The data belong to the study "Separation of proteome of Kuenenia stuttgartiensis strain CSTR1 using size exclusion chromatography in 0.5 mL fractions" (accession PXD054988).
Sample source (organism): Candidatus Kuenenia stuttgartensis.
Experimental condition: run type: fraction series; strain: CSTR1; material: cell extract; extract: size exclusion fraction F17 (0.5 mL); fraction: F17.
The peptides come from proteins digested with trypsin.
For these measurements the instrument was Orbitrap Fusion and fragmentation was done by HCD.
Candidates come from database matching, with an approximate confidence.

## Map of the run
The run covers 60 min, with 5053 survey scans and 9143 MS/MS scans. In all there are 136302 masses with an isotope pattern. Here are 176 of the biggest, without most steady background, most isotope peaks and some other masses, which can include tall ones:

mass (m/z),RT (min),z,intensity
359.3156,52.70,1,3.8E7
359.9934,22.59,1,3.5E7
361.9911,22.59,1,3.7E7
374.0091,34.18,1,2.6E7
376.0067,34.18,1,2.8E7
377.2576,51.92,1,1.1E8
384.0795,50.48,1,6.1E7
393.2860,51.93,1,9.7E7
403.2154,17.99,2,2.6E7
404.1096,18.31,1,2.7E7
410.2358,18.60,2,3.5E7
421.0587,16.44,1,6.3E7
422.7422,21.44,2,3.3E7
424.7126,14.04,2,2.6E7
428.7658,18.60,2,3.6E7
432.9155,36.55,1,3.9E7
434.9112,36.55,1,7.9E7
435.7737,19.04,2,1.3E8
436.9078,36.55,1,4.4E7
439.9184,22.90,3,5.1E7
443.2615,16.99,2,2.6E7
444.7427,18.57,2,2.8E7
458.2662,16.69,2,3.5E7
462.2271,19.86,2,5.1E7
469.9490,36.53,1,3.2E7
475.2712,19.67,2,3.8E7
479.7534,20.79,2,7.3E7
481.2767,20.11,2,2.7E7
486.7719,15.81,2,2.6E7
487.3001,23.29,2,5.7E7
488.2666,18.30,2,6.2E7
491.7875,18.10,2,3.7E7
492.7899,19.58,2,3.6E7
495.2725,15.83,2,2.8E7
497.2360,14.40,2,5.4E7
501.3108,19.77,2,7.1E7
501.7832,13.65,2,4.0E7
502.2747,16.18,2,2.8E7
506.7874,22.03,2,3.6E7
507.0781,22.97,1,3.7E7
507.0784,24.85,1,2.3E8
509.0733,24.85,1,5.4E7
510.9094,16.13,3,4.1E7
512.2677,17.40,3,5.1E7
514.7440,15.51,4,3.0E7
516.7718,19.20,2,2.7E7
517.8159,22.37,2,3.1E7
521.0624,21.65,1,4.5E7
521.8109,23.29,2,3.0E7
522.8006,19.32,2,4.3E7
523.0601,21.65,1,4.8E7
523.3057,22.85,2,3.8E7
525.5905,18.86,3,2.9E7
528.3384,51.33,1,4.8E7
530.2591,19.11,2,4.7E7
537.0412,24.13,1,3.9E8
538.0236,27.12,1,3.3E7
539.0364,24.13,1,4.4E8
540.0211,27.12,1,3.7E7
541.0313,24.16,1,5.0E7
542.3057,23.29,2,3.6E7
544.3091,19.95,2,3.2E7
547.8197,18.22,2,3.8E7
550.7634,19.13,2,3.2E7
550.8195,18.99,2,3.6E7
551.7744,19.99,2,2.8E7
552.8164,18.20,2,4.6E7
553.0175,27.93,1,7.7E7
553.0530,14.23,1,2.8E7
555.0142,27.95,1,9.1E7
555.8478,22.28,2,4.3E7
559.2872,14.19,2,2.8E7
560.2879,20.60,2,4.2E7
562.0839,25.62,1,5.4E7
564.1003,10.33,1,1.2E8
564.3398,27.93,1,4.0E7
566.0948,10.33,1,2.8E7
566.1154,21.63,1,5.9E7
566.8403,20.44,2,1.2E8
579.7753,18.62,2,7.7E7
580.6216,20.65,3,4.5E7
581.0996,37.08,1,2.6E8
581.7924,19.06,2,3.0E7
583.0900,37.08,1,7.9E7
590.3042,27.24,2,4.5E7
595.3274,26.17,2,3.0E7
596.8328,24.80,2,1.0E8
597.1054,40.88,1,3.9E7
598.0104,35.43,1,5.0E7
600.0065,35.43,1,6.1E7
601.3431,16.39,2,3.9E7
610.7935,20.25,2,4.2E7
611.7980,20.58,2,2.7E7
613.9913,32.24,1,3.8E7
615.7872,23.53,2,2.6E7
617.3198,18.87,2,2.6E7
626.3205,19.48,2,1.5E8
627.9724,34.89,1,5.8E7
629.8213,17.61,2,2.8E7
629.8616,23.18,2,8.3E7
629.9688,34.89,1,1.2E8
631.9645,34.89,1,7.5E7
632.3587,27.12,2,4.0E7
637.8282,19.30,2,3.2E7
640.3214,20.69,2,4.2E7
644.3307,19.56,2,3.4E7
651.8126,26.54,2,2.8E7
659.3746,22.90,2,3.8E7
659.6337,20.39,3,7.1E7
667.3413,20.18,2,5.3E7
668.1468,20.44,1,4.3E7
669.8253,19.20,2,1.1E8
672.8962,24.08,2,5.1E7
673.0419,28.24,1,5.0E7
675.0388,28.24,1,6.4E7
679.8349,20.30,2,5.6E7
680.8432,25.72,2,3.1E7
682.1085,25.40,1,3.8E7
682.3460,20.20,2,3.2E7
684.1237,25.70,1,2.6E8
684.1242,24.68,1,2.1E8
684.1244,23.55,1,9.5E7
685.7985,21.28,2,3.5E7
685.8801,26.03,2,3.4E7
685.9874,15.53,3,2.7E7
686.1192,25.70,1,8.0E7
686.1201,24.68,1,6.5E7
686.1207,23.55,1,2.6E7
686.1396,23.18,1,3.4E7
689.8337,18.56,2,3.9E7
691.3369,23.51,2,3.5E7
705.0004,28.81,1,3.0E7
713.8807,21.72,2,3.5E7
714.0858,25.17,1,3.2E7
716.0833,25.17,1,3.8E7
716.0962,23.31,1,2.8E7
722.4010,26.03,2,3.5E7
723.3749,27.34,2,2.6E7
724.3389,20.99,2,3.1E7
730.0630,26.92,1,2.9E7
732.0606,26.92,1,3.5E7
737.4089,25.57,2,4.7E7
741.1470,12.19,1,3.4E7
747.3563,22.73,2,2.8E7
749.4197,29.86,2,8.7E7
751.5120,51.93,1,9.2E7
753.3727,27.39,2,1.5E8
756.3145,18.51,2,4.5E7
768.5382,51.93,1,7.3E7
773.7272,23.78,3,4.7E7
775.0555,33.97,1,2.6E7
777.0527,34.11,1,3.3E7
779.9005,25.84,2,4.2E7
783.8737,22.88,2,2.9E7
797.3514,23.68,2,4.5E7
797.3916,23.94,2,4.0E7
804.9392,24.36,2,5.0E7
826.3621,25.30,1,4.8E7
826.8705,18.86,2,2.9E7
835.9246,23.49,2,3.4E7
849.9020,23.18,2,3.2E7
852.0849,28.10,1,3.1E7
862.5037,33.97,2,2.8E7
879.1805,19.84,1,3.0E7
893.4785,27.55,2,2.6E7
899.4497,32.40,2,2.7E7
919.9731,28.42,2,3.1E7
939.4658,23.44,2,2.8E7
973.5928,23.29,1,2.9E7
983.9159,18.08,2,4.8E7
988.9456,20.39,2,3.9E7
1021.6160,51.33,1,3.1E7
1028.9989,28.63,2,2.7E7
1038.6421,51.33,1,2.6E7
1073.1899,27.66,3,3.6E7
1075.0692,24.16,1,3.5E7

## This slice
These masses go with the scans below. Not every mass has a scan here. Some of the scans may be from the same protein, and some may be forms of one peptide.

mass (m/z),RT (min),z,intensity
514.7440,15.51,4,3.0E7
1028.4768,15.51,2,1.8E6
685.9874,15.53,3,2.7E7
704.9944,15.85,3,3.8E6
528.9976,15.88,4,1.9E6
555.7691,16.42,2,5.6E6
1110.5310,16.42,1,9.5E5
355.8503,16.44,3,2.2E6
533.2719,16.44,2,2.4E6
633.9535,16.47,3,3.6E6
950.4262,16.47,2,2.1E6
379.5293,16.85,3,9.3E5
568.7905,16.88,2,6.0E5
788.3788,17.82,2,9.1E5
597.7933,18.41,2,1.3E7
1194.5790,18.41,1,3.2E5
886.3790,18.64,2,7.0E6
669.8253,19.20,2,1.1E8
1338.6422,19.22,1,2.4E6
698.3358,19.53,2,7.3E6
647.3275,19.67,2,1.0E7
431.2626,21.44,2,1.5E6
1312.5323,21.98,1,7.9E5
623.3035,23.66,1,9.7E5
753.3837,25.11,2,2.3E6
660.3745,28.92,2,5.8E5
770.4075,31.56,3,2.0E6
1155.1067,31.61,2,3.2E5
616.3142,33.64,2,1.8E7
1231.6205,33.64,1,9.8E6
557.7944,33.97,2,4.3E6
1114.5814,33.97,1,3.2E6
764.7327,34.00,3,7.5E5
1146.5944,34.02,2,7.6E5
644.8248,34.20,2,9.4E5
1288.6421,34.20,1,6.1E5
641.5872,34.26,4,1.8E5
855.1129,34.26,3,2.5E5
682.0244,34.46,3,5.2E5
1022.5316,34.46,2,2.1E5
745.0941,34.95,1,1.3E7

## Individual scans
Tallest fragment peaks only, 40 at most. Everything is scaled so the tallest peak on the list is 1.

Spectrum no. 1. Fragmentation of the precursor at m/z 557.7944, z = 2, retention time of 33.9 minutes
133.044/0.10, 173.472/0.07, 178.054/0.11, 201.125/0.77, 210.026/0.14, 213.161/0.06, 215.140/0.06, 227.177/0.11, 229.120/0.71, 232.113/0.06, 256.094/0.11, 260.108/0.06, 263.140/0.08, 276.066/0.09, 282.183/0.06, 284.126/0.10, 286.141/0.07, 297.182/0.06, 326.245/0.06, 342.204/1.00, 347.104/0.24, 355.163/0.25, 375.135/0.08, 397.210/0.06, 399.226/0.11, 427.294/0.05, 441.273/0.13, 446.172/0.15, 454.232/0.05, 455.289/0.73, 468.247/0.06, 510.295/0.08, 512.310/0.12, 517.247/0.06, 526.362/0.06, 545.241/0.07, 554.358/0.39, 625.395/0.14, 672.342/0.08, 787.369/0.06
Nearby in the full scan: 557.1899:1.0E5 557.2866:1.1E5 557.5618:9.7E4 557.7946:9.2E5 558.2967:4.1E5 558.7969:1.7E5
Proposed peptide: DILLVADC(+57.02)VP
Confidence in the match: very high
Protein: 4Fe-4S ferredoxin (KsCSTR_40350, Q1Q7P0, Kuenenia stuttgartiensis)
Peaks accounted for: 215.140 y2; 229.120 b2; 342.204 b3; 455.289 b4; 554.358 b5; 625.395 b6; 201.125 a2; 427.294 a4; 526.362 a5; 213.161 internal LV; 227.177 internal IL; 232.113 internal C(+57.02)V-CO; 260.108 internal C(+57.02)V; 276.066 internal DC(+57.02); 286.141 internal VAD; 326.245 internal LLV; 347.104 internal ADC(+57.02); 375.135 internal DC(+57.02)V; 399.226 internal LVAD; 446.172 internal VADC(+57.02); 133.044 imm C(cam)

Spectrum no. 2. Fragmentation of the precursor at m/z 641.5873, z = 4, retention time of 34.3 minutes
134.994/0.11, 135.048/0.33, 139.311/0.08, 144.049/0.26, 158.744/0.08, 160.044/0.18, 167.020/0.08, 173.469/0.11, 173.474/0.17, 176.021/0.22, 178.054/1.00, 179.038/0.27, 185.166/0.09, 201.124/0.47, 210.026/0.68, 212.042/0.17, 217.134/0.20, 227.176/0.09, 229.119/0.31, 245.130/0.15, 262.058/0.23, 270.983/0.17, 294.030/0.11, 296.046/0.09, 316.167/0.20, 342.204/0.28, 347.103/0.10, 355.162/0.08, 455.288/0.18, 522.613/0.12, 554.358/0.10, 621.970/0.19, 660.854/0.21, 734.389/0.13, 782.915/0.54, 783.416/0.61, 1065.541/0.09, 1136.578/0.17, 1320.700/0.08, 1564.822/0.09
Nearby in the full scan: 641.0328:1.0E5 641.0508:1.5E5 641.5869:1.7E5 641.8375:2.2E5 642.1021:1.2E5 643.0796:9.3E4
Against scan 1, the neutral mass is about 1448.75 Da heavier. Recurring here: that scan's b2, b3, b4 and b5.
Proposed peptide: DILLVADC(+57.02)VPFALADFHKDYLK
Confidence in the match: high
Protein: 4Fe-4S ferredoxin (KsCSTR_40350, Q1Q7P0, Kuenenia stuttgartiensis)
Peaks accounted for: 1065.541 y8; 1136.578 y9; 1320.700 y11; 660.854 y11^2+; 734.389 y12^2+; 1564.822 y13; 782.915 y13^2+; 229.119 b2; 342.204 b3; 455.288 b4; 554.358 b5; 201.124 a2; 316.167 internal PFA; 347.103 internal ADC(+57.02); 783.416 y13^2+ isotope

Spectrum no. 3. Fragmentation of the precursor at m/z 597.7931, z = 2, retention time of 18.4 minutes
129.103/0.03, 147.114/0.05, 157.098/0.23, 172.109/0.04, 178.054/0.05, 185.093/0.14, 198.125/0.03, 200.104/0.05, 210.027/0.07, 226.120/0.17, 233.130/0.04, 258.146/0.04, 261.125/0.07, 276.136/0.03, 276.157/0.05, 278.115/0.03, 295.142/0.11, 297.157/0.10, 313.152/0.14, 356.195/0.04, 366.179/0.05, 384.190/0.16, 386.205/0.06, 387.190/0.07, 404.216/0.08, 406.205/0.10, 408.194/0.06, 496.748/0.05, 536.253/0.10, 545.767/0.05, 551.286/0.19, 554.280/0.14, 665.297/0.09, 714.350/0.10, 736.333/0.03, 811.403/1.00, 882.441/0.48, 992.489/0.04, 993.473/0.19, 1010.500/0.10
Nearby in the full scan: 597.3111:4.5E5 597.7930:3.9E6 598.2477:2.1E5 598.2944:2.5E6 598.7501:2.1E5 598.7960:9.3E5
Proposed peptide: SPQAPYFQEK
Confidence in the match: very high
Protein: 4Fe-4S ferredoxin (KsCSTR_40350, Q1Q7P0, Kuenenia stuttgartiensis)
Peaks accounted for: 147.114 y1; 276.157 y2; 404.216 y3; 551.286 y4; 714.350 y5; 811.403 y6; 406.205 y6^2+; 882.441 y7; 1010.500 y8; 554.280 y9^2+; 185.093 b2; 313.152 b3; 384.190 b4; 129.103 y1-H2O; 258.146 y2-H2O; 386.205 y3-H2O; 387.190 y3-NH3; 992.489 y8-H2O; 993.473 y8-NH3; 496.748 y8-H2O^2+; 545.767 y9-NH3^2+; 295.142 b3-H2O; 366.179 b4-H2O; 157.098 a2; 356.195 a4; 172.109 internal QA-CO; 198.125 internal PQ-CO; 200.104 internal QA; 226.120 internal PQ; 233.130 internal PY-CO; 261.125 internal PY; 276.136 internal FQ; 297.157 internal PQA; 408.194 internal PYF; 536.253 internal PYFQ; 665.297 internal PYFQE

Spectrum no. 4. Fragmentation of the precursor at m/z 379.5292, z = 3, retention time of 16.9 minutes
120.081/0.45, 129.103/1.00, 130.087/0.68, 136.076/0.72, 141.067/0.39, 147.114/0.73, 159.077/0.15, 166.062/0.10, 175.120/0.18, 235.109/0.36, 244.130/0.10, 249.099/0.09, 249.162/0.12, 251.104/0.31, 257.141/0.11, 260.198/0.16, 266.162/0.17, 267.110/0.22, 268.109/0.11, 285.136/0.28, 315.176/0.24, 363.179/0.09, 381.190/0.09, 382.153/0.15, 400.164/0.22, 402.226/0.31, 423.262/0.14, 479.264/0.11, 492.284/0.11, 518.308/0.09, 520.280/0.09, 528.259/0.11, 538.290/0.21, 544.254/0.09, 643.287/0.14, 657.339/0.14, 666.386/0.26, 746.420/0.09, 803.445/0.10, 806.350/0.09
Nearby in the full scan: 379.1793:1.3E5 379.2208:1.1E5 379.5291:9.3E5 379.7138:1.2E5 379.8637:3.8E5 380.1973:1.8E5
Proposed peptide: ADFHKDYLK
Confidence in the match: very high
Protein: 4Fe-4S ferredoxin (KsCSTR_40350, Q1Q7P0, Kuenenia stuttgartiensis)
Peaks accounted for: 147.114 y1; 260.198 y2; 423.262 y3; 538.290 y4; 666.386 y5; 803.445 y6; 402.226 y6^2+; 129.103 y1-H2O; 130.087 y1-NH3; 520.280 y4-H2O; 159.077 a2; 244.130 internal KD; 257.141 internal FH-CO; 266.162 internal HK; 285.136 internal FH; 381.190 internal HKD; 400.164 internal DFH; 528.259 internal DFHK; 544.254 internal HKDY; 120.081 imm F; 136.076 imm Y

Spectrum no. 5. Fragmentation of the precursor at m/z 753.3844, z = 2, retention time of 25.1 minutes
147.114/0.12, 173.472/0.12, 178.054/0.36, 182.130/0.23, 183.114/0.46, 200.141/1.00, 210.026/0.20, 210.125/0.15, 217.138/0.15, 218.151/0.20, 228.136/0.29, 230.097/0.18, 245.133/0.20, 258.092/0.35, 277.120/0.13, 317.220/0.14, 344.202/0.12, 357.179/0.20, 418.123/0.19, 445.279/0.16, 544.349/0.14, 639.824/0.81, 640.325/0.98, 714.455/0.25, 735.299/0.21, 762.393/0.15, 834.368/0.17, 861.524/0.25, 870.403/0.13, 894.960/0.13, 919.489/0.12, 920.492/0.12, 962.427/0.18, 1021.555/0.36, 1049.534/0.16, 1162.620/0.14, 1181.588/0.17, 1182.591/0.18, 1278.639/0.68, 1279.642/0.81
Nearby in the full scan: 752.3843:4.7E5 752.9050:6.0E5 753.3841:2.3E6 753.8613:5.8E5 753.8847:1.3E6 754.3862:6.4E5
Proposed peptide: QVPC(+57.02)C(+57.02)FGLVQVAK
Confidence in the match: very high
Protein: 4Fe-4S ferredoxin (KsCSTR_40350, Q1Q7P0, Kuenenia stuttgartiensis)
Peaks accounted for: 147.114 y1; 218.151 y2; 317.220 y3; 445.279 y4; 544.349 y5; 714.455 y7; 861.524 y8; 1021.555 y9; 1181.588 y10; 1278.639 y11; 639.824 y11^2+; 228.136 b2; 962.427 b8; 210.125 b2-H2O; 200.141 a2; 230.097 internal PC(+57.02)-CO; 258.092 internal PC(+57.02); 418.123 internal PC(+57.02)C(+57.02); 735.299 internal PC(+57.02)C(+57.02)FGL; 640.325 y11^2+ isotope; 1182.591 y10 isotope; 1279.642 y11 isotope

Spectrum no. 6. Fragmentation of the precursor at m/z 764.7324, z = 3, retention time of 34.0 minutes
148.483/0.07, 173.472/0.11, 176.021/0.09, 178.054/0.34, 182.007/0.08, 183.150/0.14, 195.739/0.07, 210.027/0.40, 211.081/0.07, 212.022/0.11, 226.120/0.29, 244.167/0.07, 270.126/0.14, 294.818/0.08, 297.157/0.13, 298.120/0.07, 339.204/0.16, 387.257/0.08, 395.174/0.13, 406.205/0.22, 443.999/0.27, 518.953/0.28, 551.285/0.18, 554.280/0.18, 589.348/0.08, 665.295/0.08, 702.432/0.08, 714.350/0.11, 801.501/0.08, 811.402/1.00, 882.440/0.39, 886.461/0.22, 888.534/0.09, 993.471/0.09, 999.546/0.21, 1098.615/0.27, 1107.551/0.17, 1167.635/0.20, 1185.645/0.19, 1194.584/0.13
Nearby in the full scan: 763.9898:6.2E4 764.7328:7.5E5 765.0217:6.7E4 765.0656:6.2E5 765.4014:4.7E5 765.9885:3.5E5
Compared with scan 3, the neutral mass is about 1097.60 Da heavier. The peaks in common include that scan's y4, y5, y6, y6^2+, y7 and y9^2+.
Proposed peptide: (-17.03)-QWPIQLHLVSPQAPYFQEK
Confidence in the match: very high
Protein: 4Fe-4S ferredoxin (KsCSTR_40350, Q1Q7P0, Kuenenia stuttgartiensis)
Peaks accounted for: 551.285 y4; 714.350 y5; 811.402 y6; 406.205 y6^2+; 882.440 y7; 1107.551 y9; 554.280 y9^2+; 1194.584 y10; 298.120 b2; 395.174 b3; 886.461 b7; 999.546 b8; 1098.615 b9; 1185.645 b10; 993.471 y8-NH3; 1167.635 b10-H2O; 270.126 a2; 226.120 internal PQ; 297.157 internal PQA; 339.204 internal PIQ; 589.348 internal PIQLH; 665.295 internal PYFQE; 702.432 internal PIQLHL

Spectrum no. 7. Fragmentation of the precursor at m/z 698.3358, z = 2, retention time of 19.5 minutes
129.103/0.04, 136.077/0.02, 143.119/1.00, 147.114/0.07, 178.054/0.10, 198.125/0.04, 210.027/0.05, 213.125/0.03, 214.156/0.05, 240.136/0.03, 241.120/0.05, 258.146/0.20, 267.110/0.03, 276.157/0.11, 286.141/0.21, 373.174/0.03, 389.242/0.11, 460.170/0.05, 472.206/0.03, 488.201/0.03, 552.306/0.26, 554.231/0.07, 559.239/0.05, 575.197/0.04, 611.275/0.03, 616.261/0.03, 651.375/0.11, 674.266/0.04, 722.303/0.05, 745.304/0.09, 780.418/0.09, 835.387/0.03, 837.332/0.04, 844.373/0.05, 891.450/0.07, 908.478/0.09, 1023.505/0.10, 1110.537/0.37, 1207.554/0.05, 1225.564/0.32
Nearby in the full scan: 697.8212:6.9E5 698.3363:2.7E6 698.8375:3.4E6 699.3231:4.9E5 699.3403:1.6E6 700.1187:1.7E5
Proposed peptide: (+57.02)-LDSDQEVYIEK
Confidence in the match: moderate
Protein: 4Fe-4S ferredoxin (KsCSTR_40350, Q1Q7P0, Kuenenia stuttgartiensis), if the peptide is right
Peaks accounted for: 147.114 y1; 276.157 y2; 389.242 y3; 552.306 y4; 651.375 y5; 780.418 y6; 908.478 y7; 1023.505 y8; 1110.537 y9; 1225.564 y10; 286.141 b2; 373.174 b3; 488.201 b4; 616.261 b5; 745.304 b6; 844.373 b7; 129.103 y1-H2O; 891.450 y7-NH3; 1207.554 y10-H2O; 143.119 a1; 258.146 a2; 460.170 internal SDQE; 472.206 internal DQEV; 136.077 imm Y

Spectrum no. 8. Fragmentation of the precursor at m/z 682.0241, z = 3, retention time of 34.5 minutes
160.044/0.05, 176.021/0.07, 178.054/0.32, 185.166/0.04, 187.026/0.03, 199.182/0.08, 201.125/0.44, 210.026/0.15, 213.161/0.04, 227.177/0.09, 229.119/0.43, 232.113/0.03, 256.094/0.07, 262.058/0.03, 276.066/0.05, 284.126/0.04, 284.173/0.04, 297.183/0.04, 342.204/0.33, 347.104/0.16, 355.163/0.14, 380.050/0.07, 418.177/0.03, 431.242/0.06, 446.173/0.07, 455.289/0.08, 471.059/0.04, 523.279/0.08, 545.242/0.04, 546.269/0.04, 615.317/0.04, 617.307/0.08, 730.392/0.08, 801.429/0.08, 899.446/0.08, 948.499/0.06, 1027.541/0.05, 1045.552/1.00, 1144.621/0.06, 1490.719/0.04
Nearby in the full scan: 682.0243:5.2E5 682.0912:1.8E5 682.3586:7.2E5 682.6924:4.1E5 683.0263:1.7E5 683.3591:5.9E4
Compared with scan 2, this peptide measures about 519.27 Da lighter. Shared peaks include scan 2's b2, b3 and b4. Shifted by that mass, divided by the ion's charge: that scan's y8 to 546.269 (y4 here), y9 to 617.307 (y5 here), y11 to 801.429 (y7 here), y13 to 1045.552 (y9 here), y13^2+ to 523.279 (y9^2+ here).
Proposed peptide: DILLVADC(+57.02)VPFALADFHK
Confidence in the match: very high
Protein: 4Fe-4S ferredoxin (KsCSTR_40350, Q1Q7P0, Kuenenia stuttgartiensis)
Peaks accounted for: 284.173 y2; 431.242 y3; 546.269 y4; 617.307 y5; 730.392 y6; 801.429 y7; 948.499 y8; 1045.552 y9; 523.279 y9^2+; 1144.621 y10; 1490.719 y13; 229.119 b2; 342.204 b3; 455.289 b4; 1027.541 y9-H2O; 201.125 a2; 185.166 internal LV-CO; 199.182 internal IL-CO; 213.161 internal LV; 227.177 internal IL; 276.066 internal DC(+57.02); 347.104 internal ADC(+57.02); 446.173 internal VADC(+57.02); 615.317 internal PFALAD

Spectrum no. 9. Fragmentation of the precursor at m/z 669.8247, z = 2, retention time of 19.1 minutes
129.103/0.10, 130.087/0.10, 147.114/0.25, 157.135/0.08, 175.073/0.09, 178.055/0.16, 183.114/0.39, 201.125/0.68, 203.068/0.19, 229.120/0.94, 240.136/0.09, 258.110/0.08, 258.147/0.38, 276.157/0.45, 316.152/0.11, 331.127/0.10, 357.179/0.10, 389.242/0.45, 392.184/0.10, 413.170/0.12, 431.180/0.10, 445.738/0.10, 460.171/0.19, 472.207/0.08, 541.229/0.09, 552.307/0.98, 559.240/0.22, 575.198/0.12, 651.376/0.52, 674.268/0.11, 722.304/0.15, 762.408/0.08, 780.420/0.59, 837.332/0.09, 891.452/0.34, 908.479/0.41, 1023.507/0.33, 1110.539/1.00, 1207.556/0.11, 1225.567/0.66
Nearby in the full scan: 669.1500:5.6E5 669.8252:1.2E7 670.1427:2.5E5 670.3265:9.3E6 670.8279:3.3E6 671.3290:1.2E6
Proposed peptide: LDSDQEVYIEK
Confidence in the match: very high
Protein: 4Fe-4S ferredoxin (KsCSTR_40350, Q1Q7P0, Kuenenia stuttgartiensis)
Peaks accounted for: 147.114 y1; 276.157 y2; 389.242 y3; 552.307 y4; 651.376 y5; 780.420 y6; 908.479 y7; 1023.507 y8; 1110.539 y9; 1225.567 y10; 229.120 b2; 316.152 b3; 431.180 b4; 559.240 b5; 129.103 y1-H2O; 130.087 y1-NH3; 258.147 y2-H2O; 762.408 y6-H2O; 891.452 y7-NH3; 445.738 y7-H2O^2+; 1207.556 y10-H2O; 413.170 b4-H2O; 541.229 b5-H2O; 201.125 a2; 175.073 internal DS-CO; 203.068 internal DS; 258.110 internal QE; 331.127 internal SDQ; 357.179 internal QEV; 392.184 internal EVY; 460.171 internal SDQE; 472.207 internal DQEV

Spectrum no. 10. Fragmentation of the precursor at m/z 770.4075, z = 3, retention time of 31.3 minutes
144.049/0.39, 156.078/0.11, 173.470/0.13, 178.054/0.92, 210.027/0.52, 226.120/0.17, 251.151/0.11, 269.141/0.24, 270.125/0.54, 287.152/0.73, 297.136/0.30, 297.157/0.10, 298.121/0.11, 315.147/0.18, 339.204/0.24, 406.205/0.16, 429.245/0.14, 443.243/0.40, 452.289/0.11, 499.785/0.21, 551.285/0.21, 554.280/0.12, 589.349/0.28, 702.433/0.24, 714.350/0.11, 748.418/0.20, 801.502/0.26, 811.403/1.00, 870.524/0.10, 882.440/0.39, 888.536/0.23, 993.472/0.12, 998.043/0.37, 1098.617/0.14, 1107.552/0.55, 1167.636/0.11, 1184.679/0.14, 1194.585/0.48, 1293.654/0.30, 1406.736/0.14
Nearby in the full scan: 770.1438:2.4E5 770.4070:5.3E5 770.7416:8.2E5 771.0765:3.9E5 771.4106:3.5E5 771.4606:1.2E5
Against scan 6, this peptide measures about 17.03 Da heavier. The peaks in common include that scan's y4, y5, y6, y6^2+, y7, y9, y9^2+ and y10. Shifted by that mass: that scan's b2 to 315.147.
Proposed peptide: QWPIQLHLVSPQAPYFQEK
Confidence in the match: very high
Protein: 4Fe-4S ferredoxin (KsCSTR_40350, Q1Q7P0, Kuenenia stuttgartiensis)
Peaks accounted for: 551.285 y4; 714.350 y5; 811.403 y6; 406.205 y6^2+; 882.440 y7; 1107.552 y9; 554.280 y9^2+; 1194.585 y10; 1293.654 y11; 1406.736 y12; 998.043 y17^2+; 315.147 b2; 993.472 y8-NH3; 297.136 b2-H2O; 298.121 b2-NH3; 748.418 b6-H2O; 443.243 b7-H2O^2+; 499.785 b8-H2O^2+; 1098.617 b9-NH3; 287.152 a2; 226.120 internal PQ; 251.151 internal LH; 297.157 internal PQA; 339.204 internal PIQ; 452.289 internal PIQL; 589.349 internal PIQLH; 702.433 internal PIQLHL

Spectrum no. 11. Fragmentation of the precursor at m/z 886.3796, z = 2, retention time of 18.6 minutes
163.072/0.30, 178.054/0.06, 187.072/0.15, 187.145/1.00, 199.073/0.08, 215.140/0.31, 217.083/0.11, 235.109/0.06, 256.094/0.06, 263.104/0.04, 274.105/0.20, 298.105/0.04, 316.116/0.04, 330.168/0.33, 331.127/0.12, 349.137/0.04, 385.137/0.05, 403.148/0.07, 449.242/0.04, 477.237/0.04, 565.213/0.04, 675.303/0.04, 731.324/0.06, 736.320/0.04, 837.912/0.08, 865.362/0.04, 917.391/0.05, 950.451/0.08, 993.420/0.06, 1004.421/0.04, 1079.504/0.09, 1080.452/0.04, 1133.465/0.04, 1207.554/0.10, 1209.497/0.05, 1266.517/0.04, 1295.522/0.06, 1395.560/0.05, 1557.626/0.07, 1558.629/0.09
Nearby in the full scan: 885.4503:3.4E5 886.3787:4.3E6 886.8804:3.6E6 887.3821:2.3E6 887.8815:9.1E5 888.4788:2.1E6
Proposed peptide: TIDFSEKEEQSEGESG
Confidence in the match: very high
Protein: 4Fe-4S ferredoxin (KsCSTR_40350, Q1Q7P0, Kuenenia stuttgartiensis)
Peaks accounted for: 163.072 y2; 349.137 y4; 565.213 y6; 1295.522 y12; 1557.626 y14; 215.140 b2; 330.168 b3; 477.237 b4; 950.451 b8; 1079.504 b9; 1207.554 b10; 274.105 y3-H2O; 331.127 y4-H2O; 675.303 b6-H2O; 187.145 a2; 449.242 a4; 187.072 internal EG; 199.073 internal SE-H2O; 217.083 internal SE; 235.109 internal FS; 263.104 internal DF; 298.105 internal EGE-H2O; 316.116 internal EGE; 403.148 internal SEGE; 1558.629 y14 isotope

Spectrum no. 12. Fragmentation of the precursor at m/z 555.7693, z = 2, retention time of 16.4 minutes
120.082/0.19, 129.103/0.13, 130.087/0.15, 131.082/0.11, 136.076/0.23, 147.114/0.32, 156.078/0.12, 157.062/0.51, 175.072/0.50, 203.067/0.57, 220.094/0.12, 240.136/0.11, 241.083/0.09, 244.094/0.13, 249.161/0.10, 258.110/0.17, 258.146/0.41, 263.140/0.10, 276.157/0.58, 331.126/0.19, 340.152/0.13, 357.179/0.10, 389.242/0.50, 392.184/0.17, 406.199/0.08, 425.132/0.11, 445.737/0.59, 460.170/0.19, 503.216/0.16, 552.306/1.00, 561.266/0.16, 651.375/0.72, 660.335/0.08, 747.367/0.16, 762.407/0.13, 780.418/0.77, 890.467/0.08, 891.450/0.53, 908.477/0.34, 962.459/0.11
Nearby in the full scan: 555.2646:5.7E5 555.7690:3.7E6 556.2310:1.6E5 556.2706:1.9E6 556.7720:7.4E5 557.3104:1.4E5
Relative to scan 9, this peptide measures about 228.11 Da lighter. Recurring here: that scan's y1, y2, y3, y4, y5, y6 and y7. Moved by the same mass: that scan's b4 to 203.067 (b2 here), b5 to 331.126 (b3 here).
Proposed peptide: SDQEVYIEK
Confidence in the match: very high
Protein: 4Fe-4S ferredoxin (KsCSTR_40350, Q1Q7P0, Kuenenia stuttgartiensis)
Peaks accounted for: 147.114 y1; 276.157 y2; 389.242 y3; 552.306 y4; 651.375 y5; 780.418 y6; 908.477 y7; 203.067 b2; 331.126 b3; 460.170 b4; 129.103 y1-H2O; 130.087 y1-NH3; 258.146 y2-H2O; 762.407 y6-H2O; 890.467 y7-H2O; 891.450 y7-NH3; 445.737 y7-H2O^2+; 175.072 a2; 244.094 internal DQ; 258.110 internal QE; 263.140 internal VY; 357.179 internal QEV; 392.184 internal EVY; 406.199 internal YIE; 136.076 imm Y

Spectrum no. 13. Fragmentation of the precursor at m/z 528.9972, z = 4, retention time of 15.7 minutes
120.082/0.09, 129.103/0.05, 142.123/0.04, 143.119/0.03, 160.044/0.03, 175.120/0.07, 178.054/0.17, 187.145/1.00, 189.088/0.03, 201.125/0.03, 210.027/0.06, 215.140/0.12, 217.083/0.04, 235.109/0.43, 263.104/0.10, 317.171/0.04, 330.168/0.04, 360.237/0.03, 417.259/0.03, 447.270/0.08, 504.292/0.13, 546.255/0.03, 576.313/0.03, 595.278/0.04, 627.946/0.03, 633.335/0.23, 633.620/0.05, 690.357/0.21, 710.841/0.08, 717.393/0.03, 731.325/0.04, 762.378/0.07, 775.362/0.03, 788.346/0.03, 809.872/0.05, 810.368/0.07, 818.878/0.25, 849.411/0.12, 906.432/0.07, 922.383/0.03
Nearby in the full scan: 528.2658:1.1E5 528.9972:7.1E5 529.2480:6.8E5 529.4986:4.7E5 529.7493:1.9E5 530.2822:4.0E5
Proposed peptide: TIDFSEK(+57.02)EEQSEGESGKR
Confidence in the match: very low
Runners-up: TIDFSEKE(+57.02)EQSEGESGKR [very low]; TIDFSEKEE(+57.02)QSEGESGKR [very low]
The doubt is over which residue is modified.
Protein: 4Fe-4S ferredoxin (KsCSTR_40350, Q1Q7P0, Kuenenia stuttgartiensis), if the peptide is right
Peaks accounted for (first sequence): 175.120 y1; 360.237 y3; 447.270 y4; 576.313 y5; 633.335 y6; 317.171 y6^2+; 762.378 y7; 849.411 y8; 710.841 y12^2+; 775.362 y13^2+; 818.878 y14^2+; 546.255 y14^3+; 595.278 y15^3+; 633.620 y16^3+; 215.140 b2; 330.168 b3; 809.872 y14-H2O^2+; 810.368 y14-NH3^2+; 187.145 a2; 189.088 internal SE-CO; 217.083 internal SE; 235.109 internal FS; 263.104 internal DF; 120.082 imm F

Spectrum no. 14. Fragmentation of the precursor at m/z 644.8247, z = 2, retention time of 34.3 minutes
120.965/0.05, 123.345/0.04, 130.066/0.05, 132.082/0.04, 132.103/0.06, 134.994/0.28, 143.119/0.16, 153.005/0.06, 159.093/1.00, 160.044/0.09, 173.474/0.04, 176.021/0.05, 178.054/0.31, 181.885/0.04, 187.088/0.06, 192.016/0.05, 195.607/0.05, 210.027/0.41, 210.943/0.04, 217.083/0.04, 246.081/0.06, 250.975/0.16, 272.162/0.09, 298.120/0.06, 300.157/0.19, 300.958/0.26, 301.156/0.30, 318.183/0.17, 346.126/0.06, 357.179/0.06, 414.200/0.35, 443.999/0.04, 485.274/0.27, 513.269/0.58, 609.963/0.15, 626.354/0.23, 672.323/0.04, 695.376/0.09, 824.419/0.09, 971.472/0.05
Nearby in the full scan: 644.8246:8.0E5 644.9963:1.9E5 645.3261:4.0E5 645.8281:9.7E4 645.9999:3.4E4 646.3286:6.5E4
Proposed peptide: GIEGGVLSEEWI
Confidence in the match: very high
Protein: 4Fe-4S ferredoxin (KsCSTR_40350, Q1Q7P0, Kuenenia stuttgartiensis)
Peaks accounted for: 132.103 y1; 318.183 y2; 300.157 b3; 357.179 b4; 414.200 b5; 513.269 b6; 626.354 b7; 971.472 b10; 695.376 b8-H2O; 824.419 b9-H2O; 143.119 a2; 272.162 a3; 485.274 a6; 217.083 internal SE; 346.126 internal SEE; 159.093 imm W

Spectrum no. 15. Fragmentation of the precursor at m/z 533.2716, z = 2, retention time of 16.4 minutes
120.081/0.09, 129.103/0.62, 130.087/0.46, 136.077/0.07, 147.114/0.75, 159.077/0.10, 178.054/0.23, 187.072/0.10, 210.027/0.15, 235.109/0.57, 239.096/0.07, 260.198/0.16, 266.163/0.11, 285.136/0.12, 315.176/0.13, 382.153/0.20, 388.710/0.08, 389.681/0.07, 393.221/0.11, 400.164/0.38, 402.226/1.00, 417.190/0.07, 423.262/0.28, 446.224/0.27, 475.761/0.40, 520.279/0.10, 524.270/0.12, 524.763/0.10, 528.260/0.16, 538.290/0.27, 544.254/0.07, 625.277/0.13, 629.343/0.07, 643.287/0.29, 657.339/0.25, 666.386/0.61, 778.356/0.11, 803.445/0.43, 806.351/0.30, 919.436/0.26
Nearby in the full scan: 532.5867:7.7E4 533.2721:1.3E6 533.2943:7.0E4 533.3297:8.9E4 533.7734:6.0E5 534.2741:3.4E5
Compared with scan 4, this peptide measures about 71.04 Da lighter. The peaks in common include scan 4's y1, y2, y3, y4, y5, y6 and y6^2+.
Proposed peptide: DFHKDYLK
Confidence in the match: very high
Protein: 4Fe-4S ferredoxin (KsCSTR_40350, Q1Q7P0, Kuenenia stuttgartiensis)
Peaks accounted for: 147.114 y1; 260.198 y2; 423.262 y3; 538.290 y4; 666.386 y5; 803.445 y6; 402.226 y6^2+; 475.761 y7^2+; 400.164 b3; 528.260 b4; 643.287 b5; 806.351 b6; 919.436 b7; 129.103 y1-H2O; 130.087 y1-NH3; 520.279 y4-H2O; 393.221 y6-H2O^2+; 382.153 b3-H2O; 625.277 b5-H2O; 235.109 a2; 778.356 a6; 524.270 p-H2O^2+; 524.763 p-NH3^2+; 266.163 internal HK; 285.136 internal FH; 544.254 internal HKDY; 120.081 imm F; 136.077 imm Y

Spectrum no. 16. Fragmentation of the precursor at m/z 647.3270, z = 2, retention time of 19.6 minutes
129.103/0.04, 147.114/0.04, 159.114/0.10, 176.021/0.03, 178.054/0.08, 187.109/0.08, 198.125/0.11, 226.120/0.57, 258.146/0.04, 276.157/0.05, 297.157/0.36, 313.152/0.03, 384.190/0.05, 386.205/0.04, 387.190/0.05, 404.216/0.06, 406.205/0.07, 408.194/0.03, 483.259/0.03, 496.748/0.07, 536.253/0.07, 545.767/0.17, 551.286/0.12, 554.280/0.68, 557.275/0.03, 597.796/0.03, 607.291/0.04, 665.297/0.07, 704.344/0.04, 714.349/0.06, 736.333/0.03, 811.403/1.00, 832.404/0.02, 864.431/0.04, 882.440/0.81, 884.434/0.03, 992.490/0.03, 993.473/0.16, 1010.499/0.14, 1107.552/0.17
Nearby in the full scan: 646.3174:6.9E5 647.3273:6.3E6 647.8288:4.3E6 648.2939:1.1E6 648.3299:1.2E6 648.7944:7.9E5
Relative to scan 3, the neutral mass is about 99.07 Da heavier. The peaks in common include that scan's y3, y4, y5, y6, y6^2+, y7, y8 and y9^2+. Moved by the same mass: scan 3's b4 to 483.259 (b5 here).
Proposed peptide: VSPQAPYFQEK
Confidence in the match: very high
Protein: 4Fe-4S ferredoxin (KsCSTR_40350, Q1Q7P0, Kuenenia stuttgartiensis)
Peaks accounted for: 147.114 y1; 276.157 y2; 404.216 y3; 551.286 y4; 714.349 y5; 811.403 y6; 406.205 y6^2+; 882.440 y7; 1010.499 y8; 1107.552 y9; 554.280 y9^2+; 597.796 y10^2+; 187.109 b2; 483.259 b5; 129.103 y1-H2O; 258.146 y2-H2O; 386.205 y3-H2O; 387.190 y3-NH3; 864.431 y7-H2O; 992.490 y8-H2O; 993.473 y8-NH3; 496.748 y8-H2O^2+; 545.767 y9-NH3^2+; 159.114 a2; 198.125 internal PQ-CO; 226.120 internal PQ; 297.157 internal PQA; 313.152 internal SPQ; 384.190 internal SPQA; 408.194 internal PYF; 536.253 internal PYFQ; 557.275 internal PQAPY; 665.297 internal PYFQE; 704.344 internal PQAPYF

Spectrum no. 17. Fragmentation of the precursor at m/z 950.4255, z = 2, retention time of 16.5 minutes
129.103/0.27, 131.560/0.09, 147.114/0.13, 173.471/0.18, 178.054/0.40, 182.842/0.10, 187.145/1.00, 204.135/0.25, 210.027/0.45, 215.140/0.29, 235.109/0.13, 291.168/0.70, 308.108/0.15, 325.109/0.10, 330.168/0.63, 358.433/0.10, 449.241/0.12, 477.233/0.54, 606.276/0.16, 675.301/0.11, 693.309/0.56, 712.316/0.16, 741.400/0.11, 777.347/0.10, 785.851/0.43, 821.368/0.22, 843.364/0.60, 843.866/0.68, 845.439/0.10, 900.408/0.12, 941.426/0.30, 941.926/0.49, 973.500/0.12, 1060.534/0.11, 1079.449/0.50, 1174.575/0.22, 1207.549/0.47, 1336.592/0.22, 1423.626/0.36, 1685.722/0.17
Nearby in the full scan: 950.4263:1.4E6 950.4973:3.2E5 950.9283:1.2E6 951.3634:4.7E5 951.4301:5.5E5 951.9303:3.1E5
Compared with scan 11, the neutral mass is about 128.09 Da heavier. Shared peaks include that scan's b2, b3, b4 and b10. Moved by the same mass: scan 11's y2 to 291.168 (y3 here), y14 to 1685.722 (y15 here).
Proposed peptide: TIDFSEKEEQSEGESGK
Confidence in the match: very high
Protein: 4Fe-4S ferredoxin (KsCSTR_40350, Q1Q7P0, Kuenenia stuttgartiensis)
Peaks accounted for: 147.114 y1; 204.135 y2; 291.168 y3; 606.276 y6; 821.368 y8; 1079.449 y10; 1336.592 y12; 785.851 y14^2+; 1685.722 y15; 843.364 y15^2+; 215.140 b2; 330.168 b3; 477.233 b4; 693.309 b6; 1207.549 b10; 1423.626 b12; 712.316 b12^2+; 129.103 y1-H2O; 675.301 b6-H2O; 187.145 a2; 449.241 a4; 941.426 p-H2O^2+; 941.926 p-NH3^2+; 235.109 internal FS; 843.866 y15^2+ isotope

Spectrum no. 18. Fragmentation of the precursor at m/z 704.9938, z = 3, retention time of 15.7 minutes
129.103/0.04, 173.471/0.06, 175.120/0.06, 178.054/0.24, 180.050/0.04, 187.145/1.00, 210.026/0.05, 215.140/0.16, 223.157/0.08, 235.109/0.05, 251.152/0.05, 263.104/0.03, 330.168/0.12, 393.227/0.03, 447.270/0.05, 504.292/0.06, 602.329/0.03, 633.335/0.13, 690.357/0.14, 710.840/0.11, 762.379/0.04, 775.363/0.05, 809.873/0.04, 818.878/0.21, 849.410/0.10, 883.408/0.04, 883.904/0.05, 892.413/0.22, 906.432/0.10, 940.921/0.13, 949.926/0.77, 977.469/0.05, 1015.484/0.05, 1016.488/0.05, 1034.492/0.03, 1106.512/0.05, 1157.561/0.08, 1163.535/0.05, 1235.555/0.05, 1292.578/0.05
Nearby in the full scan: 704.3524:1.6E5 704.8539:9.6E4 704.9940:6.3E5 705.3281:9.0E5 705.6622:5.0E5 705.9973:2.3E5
Proposed peptide: TIDFSEK(+57.02)EEQSEGESGKR
Confidence in the match: very low
Runners-up: TIDFSEKEE(+57.02)QSEGESGKR [very low]; TIDFSEKE(+57.02)EQSEGESGKR [very low]; TIDFSEKEEQSEGESGK(+57.02)R [very low]
The doubt is over which residue is modified.
Protein: 4Fe-4S ferredoxin (KsCSTR_40350, Q1Q7P0, Kuenenia stuttgartiensis), if the peptide is right
Peaks accounted for (first sequence): 175.120 y1; 447.270 y4; 633.335 y6; 762.379 y7; 849.410 y8; 977.469 y9; 1106.512 y10; 1235.555 y11; 710.840 y12^2+; 775.363 y13^2+; 818.878 y14^2+; 892.413 y15^2+; 949.926 y16^2+; 215.140 b2; 330.168 b3; 809.873 y14-H2O^2+; 883.408 y15-H2O^2+; 883.904 y15-NH3^2+; 940.921 y16-H2O^2+; 187.145 a2; 235.109 internal FS; 263.104 internal DF

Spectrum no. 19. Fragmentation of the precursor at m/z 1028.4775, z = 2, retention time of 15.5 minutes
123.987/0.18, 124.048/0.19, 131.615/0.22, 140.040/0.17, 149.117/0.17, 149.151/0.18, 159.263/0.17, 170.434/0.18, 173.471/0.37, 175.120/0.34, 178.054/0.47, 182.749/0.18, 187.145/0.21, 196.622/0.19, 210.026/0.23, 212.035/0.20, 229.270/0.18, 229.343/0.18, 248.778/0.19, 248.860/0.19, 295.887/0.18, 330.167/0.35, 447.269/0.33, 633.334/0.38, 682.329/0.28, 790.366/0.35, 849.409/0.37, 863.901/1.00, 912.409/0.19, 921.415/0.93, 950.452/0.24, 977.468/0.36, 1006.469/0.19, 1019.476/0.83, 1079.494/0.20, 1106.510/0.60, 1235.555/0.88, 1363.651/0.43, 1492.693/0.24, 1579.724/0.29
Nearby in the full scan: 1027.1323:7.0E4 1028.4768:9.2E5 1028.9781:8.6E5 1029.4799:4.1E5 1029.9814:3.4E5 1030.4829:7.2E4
Relative to scan 17, the neutral mass is about 156.10 Da heavier. Shared peaks include that scan's b3. Moved by the same mass, divided by the ion's charge: that scan's y3 to 447.269 (y4 here), y8 to 977.468 (y9 here), y10 to 1235.555 (y11 here), y12 to 1492.693 (y13 here), y14^2+ to 863.901 (y15^2+ here).
Proposed peptide: TIDFSEKEEQSEGESGKR
Confidence in the match: very high
Protein: 4Fe-4S ferredoxin (KsCSTR_40350, Q1Q7P0, Kuenenia stuttgartiensis)
Peaks accounted for: 175.120 y1; 447.269 y4; 633.334 y6; 849.409 y8; 977.468 y9; 1106.510 y10; 1235.555 y11; 1363.651 y12; 682.329 y12^2+; 1492.693 y13; 1579.724 y14; 790.366 y14^2+; 863.901 y15^2+; 921.415 y16^2+; 330.167 b3; 950.452 b8; 1079.494 b9; 912.409 y16-H2O^2+; 187.145 a2; 1019.476 p-H2O^2+

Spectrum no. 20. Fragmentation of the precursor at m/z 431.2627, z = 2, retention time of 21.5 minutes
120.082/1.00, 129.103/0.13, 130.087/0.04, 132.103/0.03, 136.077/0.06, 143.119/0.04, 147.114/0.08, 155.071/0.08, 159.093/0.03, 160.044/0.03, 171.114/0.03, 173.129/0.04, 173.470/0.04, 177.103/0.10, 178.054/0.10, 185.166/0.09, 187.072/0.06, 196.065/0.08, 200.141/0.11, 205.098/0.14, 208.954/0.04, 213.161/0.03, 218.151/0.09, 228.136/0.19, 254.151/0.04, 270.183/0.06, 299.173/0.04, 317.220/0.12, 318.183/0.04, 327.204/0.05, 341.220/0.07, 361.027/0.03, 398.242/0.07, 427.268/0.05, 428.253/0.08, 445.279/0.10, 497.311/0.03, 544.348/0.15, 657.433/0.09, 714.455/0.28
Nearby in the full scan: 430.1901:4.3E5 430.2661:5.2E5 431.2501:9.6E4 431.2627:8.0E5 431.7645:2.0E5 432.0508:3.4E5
Against scan 5, this peptide measures about 644.24 Da lighter. The peaks in common include scan 5's y1, y2, y3, y4, y5 and y7. Moved by the same mass: scan 5's b8 to 318.183 (b3 here).
Proposed peptide: FGLVQVAK
Confidence in the match: very high
Protein: 4Fe-4S ferredoxin (KsCSTR_40350, Q1Q7P0, Kuenenia stuttgartiensis)
Peaks accounted for: 147.114 y1; 218.151 y2; 317.220 y3; 445.279 y4; 544.348 y5; 657.433 y6; 714.455 y7; 205.098 b2; 318.183 b3; 129.103 y1-H2O; 130.087 y1-NH3; 200.141 y2-H2O; 427.268 y4-H2O; 428.253 y4-NH3; 177.103 a2; 143.119 internal GL-CO; 171.114 internal GL; 185.166 internal LV-CO; 213.161 internal LV; 228.136 internal VQ; 270.183 internal GLV; 299.173 internal QVA; 327.204 internal VQV; 341.220 internal LVQ; 398.242 internal GLVQ; 120.082 imm F

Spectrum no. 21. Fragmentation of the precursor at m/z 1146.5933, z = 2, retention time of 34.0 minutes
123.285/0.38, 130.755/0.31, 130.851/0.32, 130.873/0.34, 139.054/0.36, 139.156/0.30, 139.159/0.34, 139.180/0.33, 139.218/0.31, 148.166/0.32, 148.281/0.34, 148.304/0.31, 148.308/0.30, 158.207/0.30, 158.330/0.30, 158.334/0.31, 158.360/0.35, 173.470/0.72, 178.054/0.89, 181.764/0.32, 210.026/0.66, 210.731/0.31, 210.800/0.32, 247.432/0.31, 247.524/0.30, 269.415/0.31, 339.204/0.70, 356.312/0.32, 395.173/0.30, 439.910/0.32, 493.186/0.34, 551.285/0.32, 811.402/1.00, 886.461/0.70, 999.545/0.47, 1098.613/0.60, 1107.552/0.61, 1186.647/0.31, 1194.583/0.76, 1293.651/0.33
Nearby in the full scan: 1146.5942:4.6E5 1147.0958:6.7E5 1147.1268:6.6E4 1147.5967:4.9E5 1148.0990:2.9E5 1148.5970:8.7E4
Same neutral mass as scan 6, in a different charge state and at about the same time. Shared peaks include scan 6's b3, b7, b8, b9, y4, y6, y9 and y10.
Proposed peptide: (-17.03)-QWPIQLHLVSPQAPYFQEK
Confidence in the match: high
Protein: 4Fe-4S ferredoxin (KsCSTR_40350, Q1Q7P0, Kuenenia stuttgartiensis)
Peaks accounted for: 551.285 y4; 811.402 y6; 1107.552 y9; 1194.583 y10; 1293.651 y11; 395.173 b3; 886.461 b7; 999.545 b8; 1098.613 b9; 339.204 internal PIQ

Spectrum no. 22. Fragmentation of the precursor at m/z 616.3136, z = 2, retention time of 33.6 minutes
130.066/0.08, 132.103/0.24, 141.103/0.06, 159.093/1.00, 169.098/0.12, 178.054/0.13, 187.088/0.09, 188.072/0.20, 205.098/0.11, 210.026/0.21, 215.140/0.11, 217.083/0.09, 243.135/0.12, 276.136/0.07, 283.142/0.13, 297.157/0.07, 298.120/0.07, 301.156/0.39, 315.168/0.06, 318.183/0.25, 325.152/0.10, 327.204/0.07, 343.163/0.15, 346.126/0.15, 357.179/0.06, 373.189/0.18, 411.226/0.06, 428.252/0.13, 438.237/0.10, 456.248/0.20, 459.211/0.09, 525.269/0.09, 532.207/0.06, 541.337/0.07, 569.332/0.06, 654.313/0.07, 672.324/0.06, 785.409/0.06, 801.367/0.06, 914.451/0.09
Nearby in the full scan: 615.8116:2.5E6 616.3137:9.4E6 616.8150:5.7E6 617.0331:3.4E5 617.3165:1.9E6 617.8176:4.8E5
Relative to scan 14, this peptide measures about 57.02 Da lighter. The peaks in common include scan 14's y1 and y2. Shifted by that mass: that scan's b3 to 243.135 (b2 here), b5 to 357.179 (b4 here), b6 to 456.248 (b5 here), b7 to 569.332 (b6 here), b10 to 914.451 (b9 here).
Proposed peptide: IEGGVLSEEWI
Confidence in the match: very high
Protein: 4Fe-4S ferredoxin (KsCSTR_40350, Q1Q7P0, Kuenenia stuttgartiensis)
Peaks accounted for: 132.103 y1; 318.183 y2; 243.135 b2; 357.179 b4; 456.248 b5; 569.332 b6; 785.409 b8; 914.451 b9; 438.237 b5-H2O; 215.140 a2; 428.252 a5; 541.337 a6; 217.083 internal SE; 327.204 internal GGVL; 343.163 internal EGGV; 346.126 internal SEE; 459.211 internal LSEE; 532.207 internal SEEW; 159.093 imm W

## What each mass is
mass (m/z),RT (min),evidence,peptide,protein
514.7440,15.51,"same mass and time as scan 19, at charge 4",TIDFSEKEEQSEGESGKR,4Fe-4S ferredoxin (Q1Q7P0)
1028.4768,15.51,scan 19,TIDFSEKEEQSEGESGKR,4Fe-4S ferredoxin (Q1Q7P0)
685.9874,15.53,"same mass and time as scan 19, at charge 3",TIDFSEKEEQSEGESGKR,4Fe-4S ferredoxin (Q1Q7P0)
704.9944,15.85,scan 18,TIDFSEK(+57.02)EEQSEGESGKR (only a guess),"4Fe-4S ferredoxin (Q1Q7P0), if the peptide is right"
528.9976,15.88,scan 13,TIDFSEK(+57.02)EEQSEGESGKR (only a guess),"4Fe-4S ferredoxin (Q1Q7P0), if the peptide is right"
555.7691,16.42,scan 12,SDQEVYIEK,4Fe-4S ferredoxin (Q1Q7P0)
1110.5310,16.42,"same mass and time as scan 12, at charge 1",SDQEVYIEK,4Fe-4S ferredoxin (Q1Q7P0)
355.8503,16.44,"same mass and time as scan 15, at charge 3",DFHKDYLK,4Fe-4S ferredoxin (Q1Q7P0)
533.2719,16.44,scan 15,DFHKDYLK,4Fe-4S ferredoxin (Q1Q7P0)
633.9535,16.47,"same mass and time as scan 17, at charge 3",TIDFSEKEEQSEGESGK,4Fe-4S ferredoxin (Q1Q7P0)
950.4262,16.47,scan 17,TIDFSEKEEQSEGESGK,4Fe-4S ferredoxin (Q1Q7P0)
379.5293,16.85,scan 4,ADFHKDYLK,4Fe-4S ferredoxin (Q1Q7P0)
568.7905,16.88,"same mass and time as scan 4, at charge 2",ADFHKDYLK,4Fe-4S ferredoxin (Q1Q7P0)
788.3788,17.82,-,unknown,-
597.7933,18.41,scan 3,SPQAPYFQEK,4Fe-4S ferredoxin (Q1Q7P0)
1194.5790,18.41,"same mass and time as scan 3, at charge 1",SPQAPYFQEK,4Fe-4S ferredoxin (Q1Q7P0)
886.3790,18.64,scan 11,TIDFSEKEEQSEGESG,4Fe-4S ferredoxin (Q1Q7P0)
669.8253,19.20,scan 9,LDSDQEVYIEK,4Fe-4S ferredoxin (Q1Q7P0)
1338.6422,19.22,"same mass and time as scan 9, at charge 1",LDSDQEVYIEK,4Fe-4S ferredoxin (Q1Q7P0)
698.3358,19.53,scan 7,(+57.02)-LDSDQEVYIEK (uncertain),"4Fe-4S ferredoxin (Q1Q7P0), if the peptide is right"
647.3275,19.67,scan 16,VSPQAPYFQEK,4Fe-4S ferredoxin (Q1Q7P0)
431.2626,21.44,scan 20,FGLVQVAK,4Fe-4S ferredoxin (Q1Q7P0)
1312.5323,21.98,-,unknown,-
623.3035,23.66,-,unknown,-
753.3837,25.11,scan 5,QVPC(+57.02)C(+57.02)FGLVQVAK,4Fe-4S ferredoxin (Q1Q7P0)
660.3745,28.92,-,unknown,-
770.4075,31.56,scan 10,QWPIQLHLVSPQAPYFQEK,4Fe-4S ferredoxin (Q1Q7P0)
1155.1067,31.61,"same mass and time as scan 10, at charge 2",QWPIQLHLVSPQAPYFQEK,4Fe-4S ferredoxin (Q1Q7P0)
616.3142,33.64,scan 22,IEGGVLSEEWI,4Fe-4S ferredoxin (Q1Q7P0)
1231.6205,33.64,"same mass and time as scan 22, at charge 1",IEGGVLSEEWI,4Fe-4S ferredoxin (Q1Q7P0)
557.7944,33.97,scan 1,DILLVADC(+57.02)VP,4Fe-4S ferredoxin (Q1Q7P0)
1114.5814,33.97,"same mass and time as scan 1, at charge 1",DILLVADC(+57.02)VP,4Fe-4S ferredoxin (Q1Q7P0)
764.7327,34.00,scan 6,(-17.03)-QWPIQLHLVSPQAPYFQEK,4Fe-4S ferredoxin (Q1Q7P0)
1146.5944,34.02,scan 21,(-17.03)-QWPIQLHLVSPQAPYFQEK,4Fe-4S ferredoxin (Q1Q7P0)
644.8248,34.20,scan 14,GIEGGVLSEEWI,4Fe-4S ferredoxin (Q1Q7P0)
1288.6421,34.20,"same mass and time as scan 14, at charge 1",GIEGGVLSEEWI,4Fe-4S ferredoxin (Q1Q7P0)
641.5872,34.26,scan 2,DILLVADC(+57.02)VPFALADFHKDYLK,4Fe-4S ferredoxin (Q1Q7P0)
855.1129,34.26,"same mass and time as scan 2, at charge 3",DILLVADC(+57.02)VPFALADFHKDYLK,4Fe-4S ferredoxin (Q1Q7P0)
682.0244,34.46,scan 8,DILLVADC(+57.02)VPFALADFHK,4Fe-4S ferredoxin (Q1Q7P0)
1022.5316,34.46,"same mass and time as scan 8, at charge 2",DILLVADC(+57.02)VPFALADFHK,4Fe-4S ferredoxin (Q1Q7P0)
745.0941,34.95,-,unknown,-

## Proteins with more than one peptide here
- Scans 1, 2, 3, 4, 5, 6, 8, 9, 10, 11, 12, 14, 15, 16, 17, 19, 20, 21 and 22: 17 peptides of 4Fe-4S ferredoxin (KsCSTR_40350, Q1Q7P0, Kuenenia stuttgartiensis). These scans cover residues 9-26, 32-72, 83-93, 112-124 and 142-153 of its 153 residues. Scans 7, 13 and 18 may belong here too.